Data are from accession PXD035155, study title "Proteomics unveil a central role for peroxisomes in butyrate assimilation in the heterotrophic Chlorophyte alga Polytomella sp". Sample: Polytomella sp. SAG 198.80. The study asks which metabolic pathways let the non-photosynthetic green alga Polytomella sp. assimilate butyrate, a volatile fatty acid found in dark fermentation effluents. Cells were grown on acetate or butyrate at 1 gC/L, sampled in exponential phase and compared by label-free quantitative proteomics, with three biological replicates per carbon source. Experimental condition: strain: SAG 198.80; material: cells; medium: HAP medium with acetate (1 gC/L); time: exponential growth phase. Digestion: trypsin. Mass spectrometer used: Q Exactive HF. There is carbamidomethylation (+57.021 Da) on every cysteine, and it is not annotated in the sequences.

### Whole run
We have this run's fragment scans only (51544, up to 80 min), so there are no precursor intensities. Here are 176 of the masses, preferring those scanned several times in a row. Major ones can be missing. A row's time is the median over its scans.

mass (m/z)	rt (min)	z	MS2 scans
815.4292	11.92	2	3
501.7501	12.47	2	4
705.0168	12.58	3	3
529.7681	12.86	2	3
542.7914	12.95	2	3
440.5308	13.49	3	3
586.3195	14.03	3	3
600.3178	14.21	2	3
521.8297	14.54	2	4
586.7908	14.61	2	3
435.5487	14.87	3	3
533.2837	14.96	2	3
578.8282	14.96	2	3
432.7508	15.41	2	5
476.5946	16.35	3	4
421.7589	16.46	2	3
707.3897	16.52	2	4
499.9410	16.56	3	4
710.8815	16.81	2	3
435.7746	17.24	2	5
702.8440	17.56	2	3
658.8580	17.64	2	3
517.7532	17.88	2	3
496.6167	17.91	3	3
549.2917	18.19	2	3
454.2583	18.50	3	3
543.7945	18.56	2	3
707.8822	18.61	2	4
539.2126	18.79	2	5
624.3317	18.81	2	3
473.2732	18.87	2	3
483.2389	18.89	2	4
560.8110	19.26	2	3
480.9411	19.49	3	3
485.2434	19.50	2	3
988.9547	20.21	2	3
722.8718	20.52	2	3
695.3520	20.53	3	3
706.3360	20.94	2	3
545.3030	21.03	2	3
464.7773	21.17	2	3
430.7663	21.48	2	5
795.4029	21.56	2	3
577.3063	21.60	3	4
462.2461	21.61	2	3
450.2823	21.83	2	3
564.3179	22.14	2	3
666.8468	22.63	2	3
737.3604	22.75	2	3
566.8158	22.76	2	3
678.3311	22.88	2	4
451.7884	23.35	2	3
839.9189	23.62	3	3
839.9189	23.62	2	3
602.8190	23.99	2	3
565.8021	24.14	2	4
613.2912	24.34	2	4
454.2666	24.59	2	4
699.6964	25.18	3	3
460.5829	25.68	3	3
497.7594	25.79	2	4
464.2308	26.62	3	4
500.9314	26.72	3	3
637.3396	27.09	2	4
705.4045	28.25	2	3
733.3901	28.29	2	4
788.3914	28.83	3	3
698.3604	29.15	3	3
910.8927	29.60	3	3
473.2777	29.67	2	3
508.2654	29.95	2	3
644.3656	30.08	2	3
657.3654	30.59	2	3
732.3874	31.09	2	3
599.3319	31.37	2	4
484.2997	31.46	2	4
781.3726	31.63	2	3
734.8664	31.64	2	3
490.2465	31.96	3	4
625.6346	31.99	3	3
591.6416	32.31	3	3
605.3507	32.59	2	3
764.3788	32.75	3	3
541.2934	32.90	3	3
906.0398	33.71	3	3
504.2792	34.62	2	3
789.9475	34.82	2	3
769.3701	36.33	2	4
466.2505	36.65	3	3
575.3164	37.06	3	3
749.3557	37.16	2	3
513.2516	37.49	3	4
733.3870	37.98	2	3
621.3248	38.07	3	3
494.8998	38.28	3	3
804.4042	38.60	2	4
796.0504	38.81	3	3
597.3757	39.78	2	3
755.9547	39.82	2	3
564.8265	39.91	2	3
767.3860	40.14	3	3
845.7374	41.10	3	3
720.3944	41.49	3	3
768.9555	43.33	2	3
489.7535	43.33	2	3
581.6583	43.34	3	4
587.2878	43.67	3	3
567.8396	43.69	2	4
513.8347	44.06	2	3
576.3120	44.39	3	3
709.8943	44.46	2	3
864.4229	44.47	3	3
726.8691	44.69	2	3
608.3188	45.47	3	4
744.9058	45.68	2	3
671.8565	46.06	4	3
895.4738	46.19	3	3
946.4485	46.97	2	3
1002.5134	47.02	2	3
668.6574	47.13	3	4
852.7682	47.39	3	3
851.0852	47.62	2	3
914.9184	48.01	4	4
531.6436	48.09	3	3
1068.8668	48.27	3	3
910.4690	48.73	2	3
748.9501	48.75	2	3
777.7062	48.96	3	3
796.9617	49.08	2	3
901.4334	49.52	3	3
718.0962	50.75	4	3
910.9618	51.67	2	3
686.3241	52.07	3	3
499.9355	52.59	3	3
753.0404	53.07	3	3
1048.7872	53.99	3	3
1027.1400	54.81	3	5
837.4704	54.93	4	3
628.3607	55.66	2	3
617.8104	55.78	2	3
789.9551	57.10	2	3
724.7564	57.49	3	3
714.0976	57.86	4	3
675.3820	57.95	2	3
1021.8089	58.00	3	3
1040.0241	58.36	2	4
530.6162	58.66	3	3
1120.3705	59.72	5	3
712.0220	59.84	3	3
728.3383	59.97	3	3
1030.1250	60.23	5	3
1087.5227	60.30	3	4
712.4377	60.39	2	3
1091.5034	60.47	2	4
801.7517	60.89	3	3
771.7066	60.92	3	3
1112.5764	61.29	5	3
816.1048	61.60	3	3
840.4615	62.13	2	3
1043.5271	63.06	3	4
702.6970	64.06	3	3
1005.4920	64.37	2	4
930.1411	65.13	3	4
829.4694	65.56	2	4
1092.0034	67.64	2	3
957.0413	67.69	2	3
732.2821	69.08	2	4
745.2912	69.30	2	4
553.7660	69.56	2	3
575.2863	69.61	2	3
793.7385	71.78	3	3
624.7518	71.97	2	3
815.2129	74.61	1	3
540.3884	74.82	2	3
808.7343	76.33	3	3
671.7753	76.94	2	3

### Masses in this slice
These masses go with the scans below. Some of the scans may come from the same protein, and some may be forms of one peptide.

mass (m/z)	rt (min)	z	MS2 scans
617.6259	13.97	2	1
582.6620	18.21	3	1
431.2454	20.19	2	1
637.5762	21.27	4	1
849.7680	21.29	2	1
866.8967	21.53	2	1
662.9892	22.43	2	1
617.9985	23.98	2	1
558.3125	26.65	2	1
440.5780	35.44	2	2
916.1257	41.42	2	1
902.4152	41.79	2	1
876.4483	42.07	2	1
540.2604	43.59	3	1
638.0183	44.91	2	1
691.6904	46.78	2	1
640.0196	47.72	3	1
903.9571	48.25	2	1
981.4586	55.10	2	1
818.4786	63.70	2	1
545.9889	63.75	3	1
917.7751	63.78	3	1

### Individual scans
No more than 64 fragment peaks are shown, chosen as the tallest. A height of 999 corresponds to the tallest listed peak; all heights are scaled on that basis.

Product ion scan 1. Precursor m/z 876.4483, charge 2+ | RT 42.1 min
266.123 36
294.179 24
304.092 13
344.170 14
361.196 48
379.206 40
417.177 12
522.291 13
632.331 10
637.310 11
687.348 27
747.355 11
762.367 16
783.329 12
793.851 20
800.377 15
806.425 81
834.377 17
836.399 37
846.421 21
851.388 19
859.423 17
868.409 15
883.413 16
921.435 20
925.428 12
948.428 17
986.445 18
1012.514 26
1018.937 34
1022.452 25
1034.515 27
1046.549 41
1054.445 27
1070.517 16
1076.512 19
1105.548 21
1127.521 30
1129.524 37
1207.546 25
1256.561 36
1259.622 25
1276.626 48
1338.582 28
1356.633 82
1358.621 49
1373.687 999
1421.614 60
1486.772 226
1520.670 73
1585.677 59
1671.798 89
Best match: HQIPGNALDNWAFLR
How sure: fairly high, 90%
Source protein: Uncharacterized protein (PPAR00522_LOCUS5786, A0A7S0YCV2, Polytomella parva)
Marked peaks: b2 at 266.123 | b3-H2O at 361.196 | b3 at 379.206 | y12++ at 687.348 | y6 at 806.425 | y11 at 1276.626 | y12 at 1373.687 | y13 at 1486.772

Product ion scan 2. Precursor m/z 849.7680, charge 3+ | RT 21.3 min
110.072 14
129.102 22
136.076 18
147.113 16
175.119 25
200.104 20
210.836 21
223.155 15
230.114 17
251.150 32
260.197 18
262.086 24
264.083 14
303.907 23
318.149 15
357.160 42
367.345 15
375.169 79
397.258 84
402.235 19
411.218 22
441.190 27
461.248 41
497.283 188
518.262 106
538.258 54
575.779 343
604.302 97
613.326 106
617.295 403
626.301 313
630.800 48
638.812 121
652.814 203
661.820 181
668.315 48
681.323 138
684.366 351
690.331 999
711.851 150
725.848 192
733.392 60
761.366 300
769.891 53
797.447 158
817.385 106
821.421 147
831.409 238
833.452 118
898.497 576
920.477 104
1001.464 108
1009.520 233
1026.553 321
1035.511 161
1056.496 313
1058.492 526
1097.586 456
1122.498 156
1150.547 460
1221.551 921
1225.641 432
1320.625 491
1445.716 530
Best match: LGVHREEVDDTAGAAQTIASEHLK
How sure: high, 99%
Source protein: Prephenate dehydratase domain-containing protein (PPAR00522_LOCUS5723, A0A7S0UU47, Polytomella parva)
Marked peaks: H immonium at 110.072 | y1-H2O at 129.102 | y1 at 147.113 | internal-AQ at 200.104 | internal-HL-CO at 223.155 | internal-QT at 230.114 | internal-HL at 251.150 | y2 at 260.197 | y3 at 397.258 | b7++ at 411.218 | b9++ at 518.262 | b10++ at 575.779 | y5 at 613.326 | b11-H2O++ at 617.295 | b11++ at 626.301 | b12-H2O++ at 652.814 | b12++ at 661.820 | b13-H2O++ at 681.323 | y6 at 684.366 | b13++ at 690.331 | b14++ at 725.848 | b15++ at 761.366 | y7 at 797.447 | b7 at 821.421 | y8 at 898.497 | b8 at 920.477 | y9-NH3 at 1009.520 | y9 at 1026.553 | b9 at 1035.511 | y10 at 1097.586 | b10 at 1150.547 | y12 at 1225.641

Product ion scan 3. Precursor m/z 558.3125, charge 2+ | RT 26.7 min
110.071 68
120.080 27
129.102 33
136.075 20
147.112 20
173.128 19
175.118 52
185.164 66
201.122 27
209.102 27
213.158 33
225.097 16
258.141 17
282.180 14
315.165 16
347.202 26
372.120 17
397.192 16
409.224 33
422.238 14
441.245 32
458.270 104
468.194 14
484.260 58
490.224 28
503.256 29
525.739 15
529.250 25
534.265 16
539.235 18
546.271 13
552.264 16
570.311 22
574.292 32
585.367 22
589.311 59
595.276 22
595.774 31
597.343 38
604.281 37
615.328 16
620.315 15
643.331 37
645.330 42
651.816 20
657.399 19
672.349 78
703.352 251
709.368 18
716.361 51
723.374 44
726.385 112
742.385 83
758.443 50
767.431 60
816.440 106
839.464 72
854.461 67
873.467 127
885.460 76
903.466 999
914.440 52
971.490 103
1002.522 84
Best match: LVSLNMPVSR
How sure: high, 99%
Source protein: Thioredoxin domain-containing protein (PPAR00522_LOCUS5317, A0A7S0UQ79, Polytomella parva)
Marked peaks: internal-SL-CO at 173.128 | y1 at 175.118 | a2 at 185.164 | internal-SL at 201.122 | b2 at 213.158 | b3-H2O at 282.180 | internal-SLN at 315.165 | y4-NH3 at 441.245 | y4 at 458.270 | y5 at 589.311 | y6 at 703.352 | y7 at 816.440 | y8-H2O at 885.460 | y8 at 903.466

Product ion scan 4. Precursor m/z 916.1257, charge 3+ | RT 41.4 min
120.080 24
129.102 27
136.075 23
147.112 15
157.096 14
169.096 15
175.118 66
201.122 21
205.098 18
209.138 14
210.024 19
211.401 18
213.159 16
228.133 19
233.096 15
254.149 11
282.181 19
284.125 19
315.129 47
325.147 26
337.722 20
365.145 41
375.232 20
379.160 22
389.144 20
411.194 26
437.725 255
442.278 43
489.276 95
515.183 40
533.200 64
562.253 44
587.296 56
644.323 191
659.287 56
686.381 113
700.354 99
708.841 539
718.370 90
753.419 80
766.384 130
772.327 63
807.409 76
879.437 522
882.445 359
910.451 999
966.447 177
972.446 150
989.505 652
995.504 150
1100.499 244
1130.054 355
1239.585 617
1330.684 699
Best match: RAAELYGLDILDEGIQDNRDNVTR
How sure: fairly high, 90%
Source protein: Prephenate dehydratase domain-containing protein (PPAR00522_LOCUS5723, A0A7S0UU47, Polytomella parva)
Marked peaks: Y immonium at 136.075 | y1 at 175.118 | internal-VT at 201.122 | y3 at 375.232 | b4-NH3 at 411.194 | y7++ at 437.725 | y4 at 489.276 | y11++ at 644.323 | y12++ at 708.841 | y15++ at 879.437 | prec-NH3+++ at 910.451 | y8-NH3 at 972.446 | b9 at 989.505 | y9-NH3 at 1100.499 | b12 at 1330.684

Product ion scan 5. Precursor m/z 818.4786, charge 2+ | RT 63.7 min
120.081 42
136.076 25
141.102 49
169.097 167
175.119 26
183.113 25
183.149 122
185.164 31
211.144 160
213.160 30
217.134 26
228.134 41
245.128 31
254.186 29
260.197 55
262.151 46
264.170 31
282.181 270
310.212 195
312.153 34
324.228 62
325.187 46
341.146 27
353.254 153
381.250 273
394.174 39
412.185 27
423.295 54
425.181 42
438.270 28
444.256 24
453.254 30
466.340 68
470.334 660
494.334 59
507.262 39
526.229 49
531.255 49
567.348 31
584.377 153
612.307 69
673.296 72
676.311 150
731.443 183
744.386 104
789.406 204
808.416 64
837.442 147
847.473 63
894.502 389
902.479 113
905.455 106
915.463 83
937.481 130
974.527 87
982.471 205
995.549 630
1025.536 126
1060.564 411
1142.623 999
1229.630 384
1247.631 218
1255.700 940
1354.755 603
Best match: APIVLFTYFNPILK
How sure: high, 99%
Source protein: tryptophan synthase (A6XGU3, Polytomella parva)
Marked peaks: F immonium at 120.081 | Y immonium at 136.076 | a2 at 141.102 | b2 at 169.097 | internal-PI-CO at 183.149 | internal-IV-CO at 185.164 | internal-PI at 211.144 | internal-IV at 213.160 | a3 at 254.186 | y2 at 260.197 | b3-H2O at 264.170 | b3 at 282.181 | internal-PIV at 310.212 | internal-PIL at 324.228 | internal-NPI at 325.187 | a4 at 353.254 | b4 at 381.250 | internal-FTY-H2O at 394.174 | internal-FTY at 412.185 | internal-PIVL at 423.295 | internal-YFN at 425.181 | internal-NPIL at 438.270 | a5 at 466.340 | y4 at 470.334 | b5 at 494.334 | internal-TYFN at 526.229 | y5-NH3 at 567.348 | y5 at 584.377 | y6 at 731.443 | y7 at 894.502 | y8 at 995.549 | y9 at 1142.623 | y10 at 1255.700

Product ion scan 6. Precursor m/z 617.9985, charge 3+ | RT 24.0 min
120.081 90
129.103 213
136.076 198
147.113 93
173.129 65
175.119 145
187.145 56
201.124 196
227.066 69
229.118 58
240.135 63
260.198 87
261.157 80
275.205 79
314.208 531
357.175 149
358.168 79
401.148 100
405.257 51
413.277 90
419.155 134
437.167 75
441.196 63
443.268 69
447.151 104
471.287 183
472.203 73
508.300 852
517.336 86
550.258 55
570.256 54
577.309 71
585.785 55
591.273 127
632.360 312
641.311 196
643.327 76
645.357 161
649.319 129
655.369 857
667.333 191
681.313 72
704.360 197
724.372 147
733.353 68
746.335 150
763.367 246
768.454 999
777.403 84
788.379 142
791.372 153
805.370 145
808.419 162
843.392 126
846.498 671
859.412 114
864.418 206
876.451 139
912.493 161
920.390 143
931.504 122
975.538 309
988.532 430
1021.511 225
Best match: YKIDENLETIDLEKK at M+1
How sure: high, 99%
Source protein: Elongation factor P (PPAR00522_LOCUS17136, A0A7S0YMX5, Polytomella parva)
Marked peaks: y1-H2O at 129.103 | Y immonium at 136.076 | y1 at 147.113 | y2 at 275.205 | internal-ENL at 357.175 | b3 at 405.257 | internal-IDEN at 472.203 | y4 at 517.336 | y5 at 632.360 | b5 at 649.319 | b12++ at 724.372 | b6-NH3 at 746.335 | b6 at 763.367 | y7 at 846.498 | b7-NH3 at 859.412 | b7 at 876.451 | y8 at 975.538

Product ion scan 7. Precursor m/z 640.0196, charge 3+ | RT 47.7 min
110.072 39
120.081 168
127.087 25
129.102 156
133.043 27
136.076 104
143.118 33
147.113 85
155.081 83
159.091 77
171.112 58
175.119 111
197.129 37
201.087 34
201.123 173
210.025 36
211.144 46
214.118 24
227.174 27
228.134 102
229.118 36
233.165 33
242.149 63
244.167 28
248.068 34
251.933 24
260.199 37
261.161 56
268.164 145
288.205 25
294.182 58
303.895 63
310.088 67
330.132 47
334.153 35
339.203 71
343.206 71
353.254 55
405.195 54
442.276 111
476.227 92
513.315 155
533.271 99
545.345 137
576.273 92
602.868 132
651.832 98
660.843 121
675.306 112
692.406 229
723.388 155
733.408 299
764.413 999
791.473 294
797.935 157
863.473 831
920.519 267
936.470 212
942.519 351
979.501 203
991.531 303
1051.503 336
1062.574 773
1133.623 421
Best match: LPGIAFWAAQVGGHAVAPR
How sure: high, 99%
Source protein: Uncharacterized protein (PPAR00522_LOCUS15370, A0A7S0YIJ2, Polytomella parva)
Marked peaks: H immonium at 110.072 | F immonium at 120.081 | internal-PG-CO at 127.087 | internal-GI-CO at 143.118 | internal-PG at 155.081 | W immonium at 159.091 | internal-GI at 171.112 | y1 at 175.119 | b2 at 211.144 | internal-VGG at 214.118 | internal-GIA at 242.149 | b3 at 268.164 | internal-FW at 334.153 | internal-PGIA at 339.203 | y3 at 343.206 | y4 at 442.276 | internal-AFWA at 476.227 | y5 at 513.315 | y13-NH3++ at 651.832 | y8 at 764.413 | y9 at 863.473 | y10 at 991.531 | y11 at 1062.574 | y12 at 1133.623
Looks chimeric with: GVAEEVFTLVGR, charge 2, m/z 638.85; its peaks: b3 at 228.134 | y6 at 692.406 | y7 at 791.473 | y8 at 920.519

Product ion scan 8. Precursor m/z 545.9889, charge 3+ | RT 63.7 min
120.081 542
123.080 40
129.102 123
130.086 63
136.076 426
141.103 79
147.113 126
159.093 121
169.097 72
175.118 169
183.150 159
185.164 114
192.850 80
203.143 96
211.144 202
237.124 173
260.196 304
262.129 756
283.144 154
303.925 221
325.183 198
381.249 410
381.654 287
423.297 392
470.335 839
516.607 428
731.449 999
Same neutral mass as scan 5, at another charge and at about the same time. The peaks in common include scan 5's b2, b4, y2, y4 and y6.
Best match: APIVLFTYFNPILK
How sure: fairly high, 90%
Source protein: tryptophan synthase (A6XGU3, Polytomella parva)
Marked peaks: F immonium at 120.081 | y1-H2O at 129.102 | y1-NH3 at 130.086 | Y immonium at 136.076 | a2 at 141.103 | y1 at 147.113 | b2 at 169.097 | internal-PI-CO at 183.150 | internal-PI at 211.144 | y2 at 260.196 | b4 at 381.249 | internal-PIVL at 423.297 | y4 at 470.335 | y6 at 731.449

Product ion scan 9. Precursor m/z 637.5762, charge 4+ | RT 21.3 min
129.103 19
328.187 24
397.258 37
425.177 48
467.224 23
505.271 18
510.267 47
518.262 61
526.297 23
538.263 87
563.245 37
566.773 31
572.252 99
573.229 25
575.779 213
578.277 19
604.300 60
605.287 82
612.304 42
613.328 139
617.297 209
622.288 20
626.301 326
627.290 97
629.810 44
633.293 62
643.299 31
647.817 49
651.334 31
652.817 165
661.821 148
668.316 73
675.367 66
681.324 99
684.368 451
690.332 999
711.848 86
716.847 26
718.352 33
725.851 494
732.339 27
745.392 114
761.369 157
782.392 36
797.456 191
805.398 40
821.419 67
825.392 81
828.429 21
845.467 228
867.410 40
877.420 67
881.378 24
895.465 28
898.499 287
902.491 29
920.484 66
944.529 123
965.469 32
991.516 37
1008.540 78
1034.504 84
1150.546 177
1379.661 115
Same neutral mass as scan 2, at another charge and at about the same time. The peaks in common include that scan's b13++, b14++, b15++, y3, y5, y6, y7 and y8.
Best match: LGVHREEVDDTAGAAQTIASEHLK
How sure: high, 99%
Source protein: Prephenate dehydratase domain-containing protein (PPAR00522_LOCUS5723, A0A7S0UU47, Polytomella parva)
Marked peaks: y1-H2O at 129.103 | y3 at 397.258 | internal-ASEH at 425.177 | internal-SEHL at 467.224 | y9-NH3++ at 505.271 | b9++ at 518.262 | y4 at 526.297 | b10-H2O++ at 566.773 | b10++ at 575.779 | y5 at 613.328 | b11-H2O++ at 617.297 | b11++ at 626.301 | b12-H2O++ at 652.817 | b12++ at 661.821 | b6-NH3 at 675.367 | b13-H2O++ at 681.324 | y6 at 684.368 | b13++ at 690.332 | b14-H2O++ at 716.847 | b14++ at 725.851 | b15++ at 761.369 | y7 at 797.456 | y16-H2O++ at 805.398 | b7 at 821.419 | b16++ at 825.392 | b17-NH3++ at 867.410 | y8 at 898.499 | b8-H2O at 902.491 | b8 at 920.484 | y9-H2O at 1008.540 | b10 at 1150.546 | b13 at 1379.661

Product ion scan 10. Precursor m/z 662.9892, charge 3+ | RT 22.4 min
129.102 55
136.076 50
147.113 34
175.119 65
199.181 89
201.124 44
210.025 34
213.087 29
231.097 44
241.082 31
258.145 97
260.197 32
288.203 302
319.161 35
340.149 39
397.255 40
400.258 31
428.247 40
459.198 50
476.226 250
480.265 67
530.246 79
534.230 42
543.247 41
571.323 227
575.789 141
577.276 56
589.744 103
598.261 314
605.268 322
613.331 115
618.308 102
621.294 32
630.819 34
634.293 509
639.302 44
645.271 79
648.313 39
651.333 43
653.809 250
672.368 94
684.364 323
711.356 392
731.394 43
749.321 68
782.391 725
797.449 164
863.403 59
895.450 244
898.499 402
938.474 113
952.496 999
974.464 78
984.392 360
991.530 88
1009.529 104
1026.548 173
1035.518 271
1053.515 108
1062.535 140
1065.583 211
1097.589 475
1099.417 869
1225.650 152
Best match: EEVDDTAGAAQTIASEHLK at M+2
How sure: high, 99%
Source protein: Prephenate dehydratase domain-containing protein (PPAR00522_LOCUS5723, A0A7S0UU47, Polytomella parva)
Marked peaks: y1-H2O at 129.102 | y1 at 147.113 | a2 at 231.097 | b2-H2O at 241.082 | y2 at 260.197 | b3-H2O at 340.149 | y3 at 397.255 | y5 at 613.331 | y6 at 684.364 | y7 at 797.449 | y8 at 898.499 | y9-NH3 at 1009.529 | y9 at 1026.548 | y10 at 1097.589 | y12 at 1225.650

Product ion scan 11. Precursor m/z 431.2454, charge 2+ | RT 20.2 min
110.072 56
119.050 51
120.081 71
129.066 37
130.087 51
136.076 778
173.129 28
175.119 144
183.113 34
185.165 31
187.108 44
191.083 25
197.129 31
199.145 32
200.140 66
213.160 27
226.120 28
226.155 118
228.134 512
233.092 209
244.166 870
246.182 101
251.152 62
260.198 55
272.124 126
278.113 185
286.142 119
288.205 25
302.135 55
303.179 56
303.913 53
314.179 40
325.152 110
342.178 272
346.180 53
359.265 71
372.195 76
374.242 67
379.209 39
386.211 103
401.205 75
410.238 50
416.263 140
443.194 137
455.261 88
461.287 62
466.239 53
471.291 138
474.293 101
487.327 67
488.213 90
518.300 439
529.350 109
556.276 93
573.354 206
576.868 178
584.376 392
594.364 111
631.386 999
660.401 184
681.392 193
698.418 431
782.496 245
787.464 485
Best match: NYPQLVK
How sure: very low, 30%
Source protein: J domain-containing protein (PPAR00522_LOCUS16364, A0A7S0YM13, Polytomella parva), if the peptide is right
Marked peaks: y1-NH3 at 130.087 | Y immonium at 136.076 | y4++ at 244.166 | y2 at 246.182 | b2 at 278.113 | y3 at 359.265 | y4 at 487.327 | y5 at 584.376

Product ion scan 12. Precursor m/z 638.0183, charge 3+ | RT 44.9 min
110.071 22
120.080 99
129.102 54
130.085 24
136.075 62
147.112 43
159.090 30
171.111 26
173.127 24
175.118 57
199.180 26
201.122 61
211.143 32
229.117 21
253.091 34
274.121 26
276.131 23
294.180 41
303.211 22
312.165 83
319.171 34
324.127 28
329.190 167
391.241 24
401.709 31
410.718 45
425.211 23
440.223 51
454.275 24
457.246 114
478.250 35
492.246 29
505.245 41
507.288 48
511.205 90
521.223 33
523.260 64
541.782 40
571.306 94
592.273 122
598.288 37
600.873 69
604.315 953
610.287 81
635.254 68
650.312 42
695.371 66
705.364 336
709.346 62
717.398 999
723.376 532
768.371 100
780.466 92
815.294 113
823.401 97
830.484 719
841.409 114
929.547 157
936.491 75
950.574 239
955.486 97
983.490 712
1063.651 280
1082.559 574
Best match: SQGIHSLPYVIIFQPGR
How sure: high, 99%
Source protein: Thioredoxin domain-containing protein (PPAR00522_LOCUS5317, A0A7S0UQ79, Polytomella parva)
Marked peaks: H immonium at 110.071 | F immonium at 120.080 | Y immonium at 136.075 | internal-GI at 171.111 | internal-SL-CO at 173.127 | y1 at 175.118 | internal-SL at 201.122 | internal-LP at 211.143 | internal-FQ at 276.131 | y3-NH3 at 312.165 | y3 at 329.190 | b8-H2O++ at 401.709 | b8++ at 410.718 | y4-NH3 at 440.223 | y4 at 457.246 | b9++ at 492.246 | b5-H2O at 505.245 | b5 at 523.260 | b10++ at 541.782 | b6-H2O at 592.273 | y5 at 604.315 | b6 at 610.287 | b7-H2O at 705.364 | y6 at 717.398 | b7 at 723.376 | y7 at 830.484 | y8 at 929.547 | b9 at 983.490 | b10 at 1082.559

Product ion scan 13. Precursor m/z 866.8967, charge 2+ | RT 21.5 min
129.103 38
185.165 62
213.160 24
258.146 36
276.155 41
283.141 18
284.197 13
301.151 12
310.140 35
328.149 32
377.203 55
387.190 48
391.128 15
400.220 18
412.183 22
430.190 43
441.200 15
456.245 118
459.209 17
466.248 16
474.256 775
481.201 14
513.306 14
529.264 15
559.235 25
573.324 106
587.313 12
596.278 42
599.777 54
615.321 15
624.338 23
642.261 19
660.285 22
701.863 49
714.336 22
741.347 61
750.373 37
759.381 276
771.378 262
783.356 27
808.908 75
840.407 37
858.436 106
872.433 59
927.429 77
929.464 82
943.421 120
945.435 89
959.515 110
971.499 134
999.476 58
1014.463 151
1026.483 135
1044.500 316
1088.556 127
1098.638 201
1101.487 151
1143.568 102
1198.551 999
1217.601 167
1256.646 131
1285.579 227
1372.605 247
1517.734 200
Best match: TASTSSPSAGDGFTSFGR
How sure: fairly high, 90%
Source protein: Uncharacterized protein (PPAR00522_LOCUS15370, A0A7S0YIJ2, Polytomella parva)
Marked peaks: b5-H2O at 430.190 | y4 at 466.248 | y12++ at 599.777 | y7 at 771.378 | y9 at 943.421 | y10 at 1014.463 | y11 at 1101.487 | y12 at 1198.551 | y13 at 1285.579 | y14 at 1372.605

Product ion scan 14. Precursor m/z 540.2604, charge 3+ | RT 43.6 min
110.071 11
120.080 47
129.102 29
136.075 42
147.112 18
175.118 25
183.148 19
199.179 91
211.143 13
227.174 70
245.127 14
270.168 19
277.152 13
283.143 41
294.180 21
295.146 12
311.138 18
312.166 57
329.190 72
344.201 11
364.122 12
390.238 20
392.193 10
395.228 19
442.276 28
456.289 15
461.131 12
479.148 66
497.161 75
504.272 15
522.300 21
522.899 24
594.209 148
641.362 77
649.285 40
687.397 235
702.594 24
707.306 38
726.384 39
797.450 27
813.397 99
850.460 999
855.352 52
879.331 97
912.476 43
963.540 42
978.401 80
Best match: EHDDPLDGVVFTFK
How sure: high, 99%
Source protein: Uncharacterized protein (PPAR00522_LOCUS15370, A0A7S0YIJ2, Polytomella parva)
Marked peaks: H immonium at 110.071 | F immonium at 120.080 | y1-H2O at 129.102 | y1 at 147.112 | y2-NH3 at 277.152 | y2 at 294.180 | b3-H2O at 364.122 | y3 at 395.228 | b4-H2O at 479.148 | b4 at 497.161 | y9-H2O++ at 504.272 | b5 at 594.209 | y5 at 641.362 | b6 at 707.306 | y7 at 797.450 | b8 at 879.331 | y8 at 912.476 | b9 at 978.401

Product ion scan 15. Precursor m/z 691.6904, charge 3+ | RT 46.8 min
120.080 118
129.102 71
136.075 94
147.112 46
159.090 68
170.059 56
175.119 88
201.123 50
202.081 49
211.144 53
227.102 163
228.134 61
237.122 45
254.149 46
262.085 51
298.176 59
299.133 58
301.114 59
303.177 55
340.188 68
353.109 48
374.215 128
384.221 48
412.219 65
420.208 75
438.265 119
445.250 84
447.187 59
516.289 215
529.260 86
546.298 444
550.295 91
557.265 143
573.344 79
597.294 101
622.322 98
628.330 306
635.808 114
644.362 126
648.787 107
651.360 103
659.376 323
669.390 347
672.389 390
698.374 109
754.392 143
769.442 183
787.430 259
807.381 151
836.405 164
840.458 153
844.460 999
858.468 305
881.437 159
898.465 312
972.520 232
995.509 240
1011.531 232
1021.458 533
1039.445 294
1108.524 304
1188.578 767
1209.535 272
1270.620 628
Best match: SNPIVQMISEQGQLTAAGAR at M+2
How sure: fairly high, 90%
Competing matches: SNPIVQ(deam)MISEQGQLTAAGAR at M+1 [very low, 5%]
Source protein: Prephenate dehydratase domain-containing protein (PPAR00522_LOCUS5723, A0A7S0UU47, Polytomella parva)
Marked peaks under the best match: y1 at 175.119 | b2 at 202.081 | b3 at 299.133 | y3 at 303.177 | y4 at 374.215 | a4 at 384.221 | b4 at 412.219 | y5 at 445.250 | y6 at 546.298 | b6-NH3 at 622.322 | y7 at 659.376 | y8 at 787.430 | y9 at 844.460 | y10 at 972.520 | y12 at 1188.578

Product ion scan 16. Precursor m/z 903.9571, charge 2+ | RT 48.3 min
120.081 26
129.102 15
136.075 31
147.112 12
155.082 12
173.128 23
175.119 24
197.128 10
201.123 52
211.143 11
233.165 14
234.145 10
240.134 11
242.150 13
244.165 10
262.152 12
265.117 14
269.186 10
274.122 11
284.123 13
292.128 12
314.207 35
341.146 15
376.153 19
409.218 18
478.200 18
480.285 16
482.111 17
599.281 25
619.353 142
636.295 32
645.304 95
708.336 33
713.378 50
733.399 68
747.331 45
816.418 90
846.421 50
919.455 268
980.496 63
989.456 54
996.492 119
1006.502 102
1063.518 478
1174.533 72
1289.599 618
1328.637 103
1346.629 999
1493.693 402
Best match: SLLFGPEGSGENPLFSR
How sure: high, 99%
Source protein: Uncharacterized protein (PPAR00522_LOCUS18909, A0A7S0VIW3, Polytomella parva)
Marked peaks: F immonium at 120.081 | internal-GP at 155.082 | a2 at 173.128 | y1 at 175.119 | b2 at 201.123 | internal-PL at 211.143 | y2 at 262.152 | internal-GPE at 284.123 | b3 at 314.207 | internal-ENP at 341.146 | y3 at 409.218 | y5 at 619.353 | y12-H2O++ at 636.295 | y12++ at 645.304 | y6 at 733.399 | y8 at 919.455 | y9-NH3 at 989.456 | y9 at 1006.502 | y10 at 1063.518 | y11-H2O at 1174.533 | y12 at 1289.599 | y13-H2O at 1328.637 | y13 at 1346.629 | y14 at 1493.693

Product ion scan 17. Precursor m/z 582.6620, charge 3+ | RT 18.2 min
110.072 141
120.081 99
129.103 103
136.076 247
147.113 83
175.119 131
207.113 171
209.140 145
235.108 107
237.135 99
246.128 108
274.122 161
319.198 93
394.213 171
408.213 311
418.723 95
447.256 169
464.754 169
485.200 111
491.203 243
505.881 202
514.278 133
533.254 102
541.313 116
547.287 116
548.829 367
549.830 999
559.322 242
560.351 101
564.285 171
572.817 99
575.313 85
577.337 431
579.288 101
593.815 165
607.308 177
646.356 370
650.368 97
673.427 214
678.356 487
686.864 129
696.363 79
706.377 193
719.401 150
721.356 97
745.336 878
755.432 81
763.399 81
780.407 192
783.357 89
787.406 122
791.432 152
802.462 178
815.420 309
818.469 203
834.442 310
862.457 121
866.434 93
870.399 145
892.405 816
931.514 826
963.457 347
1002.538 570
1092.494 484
Best match: HVVVEGGHLVAAPGYIK
How sure: fairly high, 90%
Source protein: Elongation factor P (PPAR00522_LOCUS17136, A0A7S0YMX5, Polytomella parva)
Marked peaks: H immonium at 110.072 | y1-H2O at 129.103 | Y immonium at 136.076 | y1 at 147.113 | a2 at 209.140 | b2 at 237.135 | b8++ at 408.213 | b9++ at 464.754 | y5 at 577.337 | b7 at 678.356 | y7 at 719.401 | y15++ at 755.432 | b16-H2O++ at 791.432 | b8 at 815.420 | y8 at 818.469

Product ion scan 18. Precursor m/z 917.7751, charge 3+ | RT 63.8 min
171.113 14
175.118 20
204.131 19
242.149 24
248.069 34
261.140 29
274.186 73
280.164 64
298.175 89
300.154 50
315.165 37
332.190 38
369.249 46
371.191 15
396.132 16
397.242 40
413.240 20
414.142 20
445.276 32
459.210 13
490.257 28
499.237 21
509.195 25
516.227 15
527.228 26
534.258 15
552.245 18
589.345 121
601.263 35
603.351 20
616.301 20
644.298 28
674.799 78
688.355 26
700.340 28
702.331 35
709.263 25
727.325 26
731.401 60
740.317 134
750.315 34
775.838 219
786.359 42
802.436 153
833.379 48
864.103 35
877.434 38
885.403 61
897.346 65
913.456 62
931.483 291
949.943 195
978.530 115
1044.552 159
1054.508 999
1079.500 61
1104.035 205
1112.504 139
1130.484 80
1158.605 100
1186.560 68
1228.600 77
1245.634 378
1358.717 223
Best match: SCPSLVPLPCDRFEDAFMALIQGK
How sure: fairly high, 90%
Source protein: Prephenate dehydratase domain-containing protein (PPAR00522_LOCUS5723, A0A7S0UU47, Polytomella parva)
Marked peaks: y2 at 204.131 | b2 at 248.069 | internal-PSL-H2O at 280.164 | internal-PSL at 298.175 | y3-NH3 at 315.165 | y3 at 332.190 | internal-PSLV at 397.242 | b4-H2O at 414.142 | y4 at 445.276 | b5-H2O at 527.228 | a6 at 616.301 | b6 at 644.298 | y9 at 978.530 | y18++ at 1054.508 | y19++ at 1104.035

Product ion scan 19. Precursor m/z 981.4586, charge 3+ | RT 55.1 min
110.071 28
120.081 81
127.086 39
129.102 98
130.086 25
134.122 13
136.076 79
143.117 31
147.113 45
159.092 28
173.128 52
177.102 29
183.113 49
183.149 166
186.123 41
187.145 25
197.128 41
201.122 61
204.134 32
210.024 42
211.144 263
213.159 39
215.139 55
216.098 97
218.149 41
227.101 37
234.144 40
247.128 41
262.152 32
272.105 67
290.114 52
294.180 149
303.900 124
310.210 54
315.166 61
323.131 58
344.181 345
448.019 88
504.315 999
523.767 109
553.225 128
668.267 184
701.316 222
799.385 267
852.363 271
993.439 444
Best match: unidentified

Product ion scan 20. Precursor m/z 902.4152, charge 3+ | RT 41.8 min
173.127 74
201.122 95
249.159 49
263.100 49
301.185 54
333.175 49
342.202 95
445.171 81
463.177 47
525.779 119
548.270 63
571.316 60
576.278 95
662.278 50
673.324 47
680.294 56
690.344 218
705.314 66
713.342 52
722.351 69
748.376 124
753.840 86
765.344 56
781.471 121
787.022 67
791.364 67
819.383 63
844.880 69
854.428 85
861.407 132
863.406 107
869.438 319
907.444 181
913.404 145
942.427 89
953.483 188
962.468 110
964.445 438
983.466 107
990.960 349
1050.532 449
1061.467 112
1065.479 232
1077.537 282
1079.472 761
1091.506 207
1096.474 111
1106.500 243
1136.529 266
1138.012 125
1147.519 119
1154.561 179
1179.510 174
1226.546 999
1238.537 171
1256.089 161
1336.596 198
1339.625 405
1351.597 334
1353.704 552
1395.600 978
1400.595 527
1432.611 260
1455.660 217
Best match: no confident match

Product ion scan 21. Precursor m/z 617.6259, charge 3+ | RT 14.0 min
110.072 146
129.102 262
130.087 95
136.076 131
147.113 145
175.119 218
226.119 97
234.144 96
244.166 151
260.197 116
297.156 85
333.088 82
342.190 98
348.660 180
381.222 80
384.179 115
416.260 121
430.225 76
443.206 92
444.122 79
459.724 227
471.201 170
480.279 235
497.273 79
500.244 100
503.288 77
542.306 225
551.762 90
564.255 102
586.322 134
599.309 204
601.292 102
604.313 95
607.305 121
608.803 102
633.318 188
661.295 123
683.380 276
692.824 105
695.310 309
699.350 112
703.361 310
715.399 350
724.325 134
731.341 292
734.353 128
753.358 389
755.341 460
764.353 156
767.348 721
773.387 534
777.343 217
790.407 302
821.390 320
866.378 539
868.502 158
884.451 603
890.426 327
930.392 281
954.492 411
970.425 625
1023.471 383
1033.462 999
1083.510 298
Best match: VM(ox)SHPQALSQCDGYLK at M+1
How sure: fairly high, 95%
Source protein: Prephenate dehydratase domain-containing protein (PPAR00522_LOCUS5723, A0A7S0UU47, Polytomella parva)
Marked peaks: H immonium at 110.072 | y1-H2O at 129.102 | y1-NH3 at 130.087 | Y immonium at 136.076 | y1 at 147.113 | y2 at 260.197 | internal-PQA at 297.156 | internal-CDG at 333.088 | b6++ at 348.660 | b7++ at 384.179 | a4 at 443.206 | b4 at 471.201 | y4 at 480.279 | internal-PQALS at 497.273 | y6 at 755.341 | b7 at 767.348 | y7-NH3 at 866.378 | y8 at 970.425 | y9 at 1083.510

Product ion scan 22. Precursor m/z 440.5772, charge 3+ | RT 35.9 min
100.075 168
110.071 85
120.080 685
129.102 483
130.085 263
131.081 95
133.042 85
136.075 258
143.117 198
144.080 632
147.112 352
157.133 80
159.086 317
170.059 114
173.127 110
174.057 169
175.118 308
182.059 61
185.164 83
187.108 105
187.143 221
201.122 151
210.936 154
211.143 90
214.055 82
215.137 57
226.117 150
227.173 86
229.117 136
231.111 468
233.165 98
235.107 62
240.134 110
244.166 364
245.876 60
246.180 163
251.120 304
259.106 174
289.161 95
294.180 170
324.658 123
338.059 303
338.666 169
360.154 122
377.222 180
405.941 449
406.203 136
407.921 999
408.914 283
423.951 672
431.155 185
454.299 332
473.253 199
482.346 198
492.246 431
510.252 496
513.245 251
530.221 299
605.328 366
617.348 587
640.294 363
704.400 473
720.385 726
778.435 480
Best match: GTTLDKVIDMVK
How sure: fairly high, 90%
Source protein: tryptophan synthase (A6XGU3, Polytomella parva)
Marked peaks: y1-H2O at 129.102 | y1-NH3 at 130.085 | a2 at 131.081 | y1 at 147.112 | y2 at 246.180 | y3 at 377.222 | y4 at 492.246 | y5 at 605.328 | y6 at 704.400

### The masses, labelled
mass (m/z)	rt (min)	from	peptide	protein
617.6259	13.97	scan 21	VM(ox)SHPQALSQCDGYLK at M+1	Prephenate dehydratase domain-containing protein (A0A7S0UU47)
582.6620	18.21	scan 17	HVVVEGGHLVAAPGYIK	Elongation factor P (A0A7S0YMX5)
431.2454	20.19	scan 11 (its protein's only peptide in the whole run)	NYPQLVK (only a guess)	J domain-containing protein (A0A7S0YM13), if the peptide is right (rests on one peptide)
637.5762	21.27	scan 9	LGVHREEVDDTAGAAQTIASEHLK	Prephenate dehydratase domain-containing protein (A0A7S0UU47)
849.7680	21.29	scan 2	LGVHREEVDDTAGAAQTIASEHLK	Prephenate dehydratase domain-containing protein (A0A7S0UU47)
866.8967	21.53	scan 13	TASTSSPSAGDGFTSFGR	Uncharacterized protein (A0A7S0YIJ2)
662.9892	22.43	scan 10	EEVDDTAGAAQTIASEHLK at M+2	Prephenate dehydratase domain-containing protein (A0A7S0UU47)
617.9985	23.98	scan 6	YKIDENLETIDLEKK at M+1	Elongation factor P (A0A7S0YMX5)
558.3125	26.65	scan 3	LVSLNMPVSR	Thioredoxin domain-containing protein (A0A7S0UQ79)
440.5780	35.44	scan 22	GTTLDKVIDMVK	tryptophan synthase (A6XGU3)
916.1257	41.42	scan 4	RAAELYGLDILDEGIQDNRDNVTR	Prephenate dehydratase domain-containing protein (A0A7S0UU47)
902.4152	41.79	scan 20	not assigned	-
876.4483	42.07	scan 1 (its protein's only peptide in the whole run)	HQIPGNALDNWAFLR	Uncharacterized protein (A0A7S0YCV2) (rests on one peptide)
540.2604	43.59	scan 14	EHDDPLDGVVFTFK	Uncharacterized protein (A0A7S0YIJ2)
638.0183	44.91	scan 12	SQGIHSLPYVIIFQPGR	Thioredoxin domain-containing protein (A0A7S0UQ79)
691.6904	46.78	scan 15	SNPIVQMISEQGQLTAAGAR at M+2	Prephenate dehydratase domain-containing protein (A0A7S0UU47)
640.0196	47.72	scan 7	LPGIAFWAAQVGGHAVAPR	Uncharacterized protein (A0A7S0YIJ2)
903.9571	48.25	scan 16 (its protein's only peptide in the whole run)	SLLFGPEGSGENPLFSR	Uncharacterized protein (A0A7S0VIW3) (rests on one peptide)
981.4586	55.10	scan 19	not assigned	-
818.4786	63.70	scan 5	APIVLFTYFNPILK	tryptophan synthase (A6XGU3)
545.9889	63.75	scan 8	APIVLFTYFNPILK	tryptophan synthase (A6XGU3)
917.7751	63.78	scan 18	SCPSLVPLPCDRFEDAFMALIQGK	Prephenate dehydratase domain-containing protein (A0A7S0UU47)

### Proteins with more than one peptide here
- Scans 2, 4, 9, 10, 15, 18 and 21: 6 peptides of Prephenate dehydratase domain-containing protein (PPAR00522_LOCUS5723, A0A7S0UU47, Polytomella parva). These scans cover residues 125-148, 204-219, 221-244, 253-276 and 335-354 of its 427 residues.
- Scans 3 and 12: 2 peptides of Thioredoxin domain-containing protein (PPAR00522_LOCUS5317, A0A7S0UQ79, Polytomella parva). These scans cover residues 230-246 and 249-258 of its 669 residues.
- Scans 5, 8 and 22: 2 peptides of tryptophan synthase (A6XGU3, Polytomella parva). These scans cover residues 23-34 and 42-55 of its 139 residues.
- Scans 6 and 17: 2 peptides of Elongation factor P (PPAR00522_LOCUS17136, A0A7S0YMX5, Polytomella parva). These scans cover residues 13-27 and 108-124 of its 141 residues.
- Scans 7, 13 and 14: 3 peptides of Uncharacterized protein (PPAR00522_LOCUS15370, A0A7S0YIJ2, Polytomella parva). These scans cover residues 26-44 and 181-212 of its 611 residues.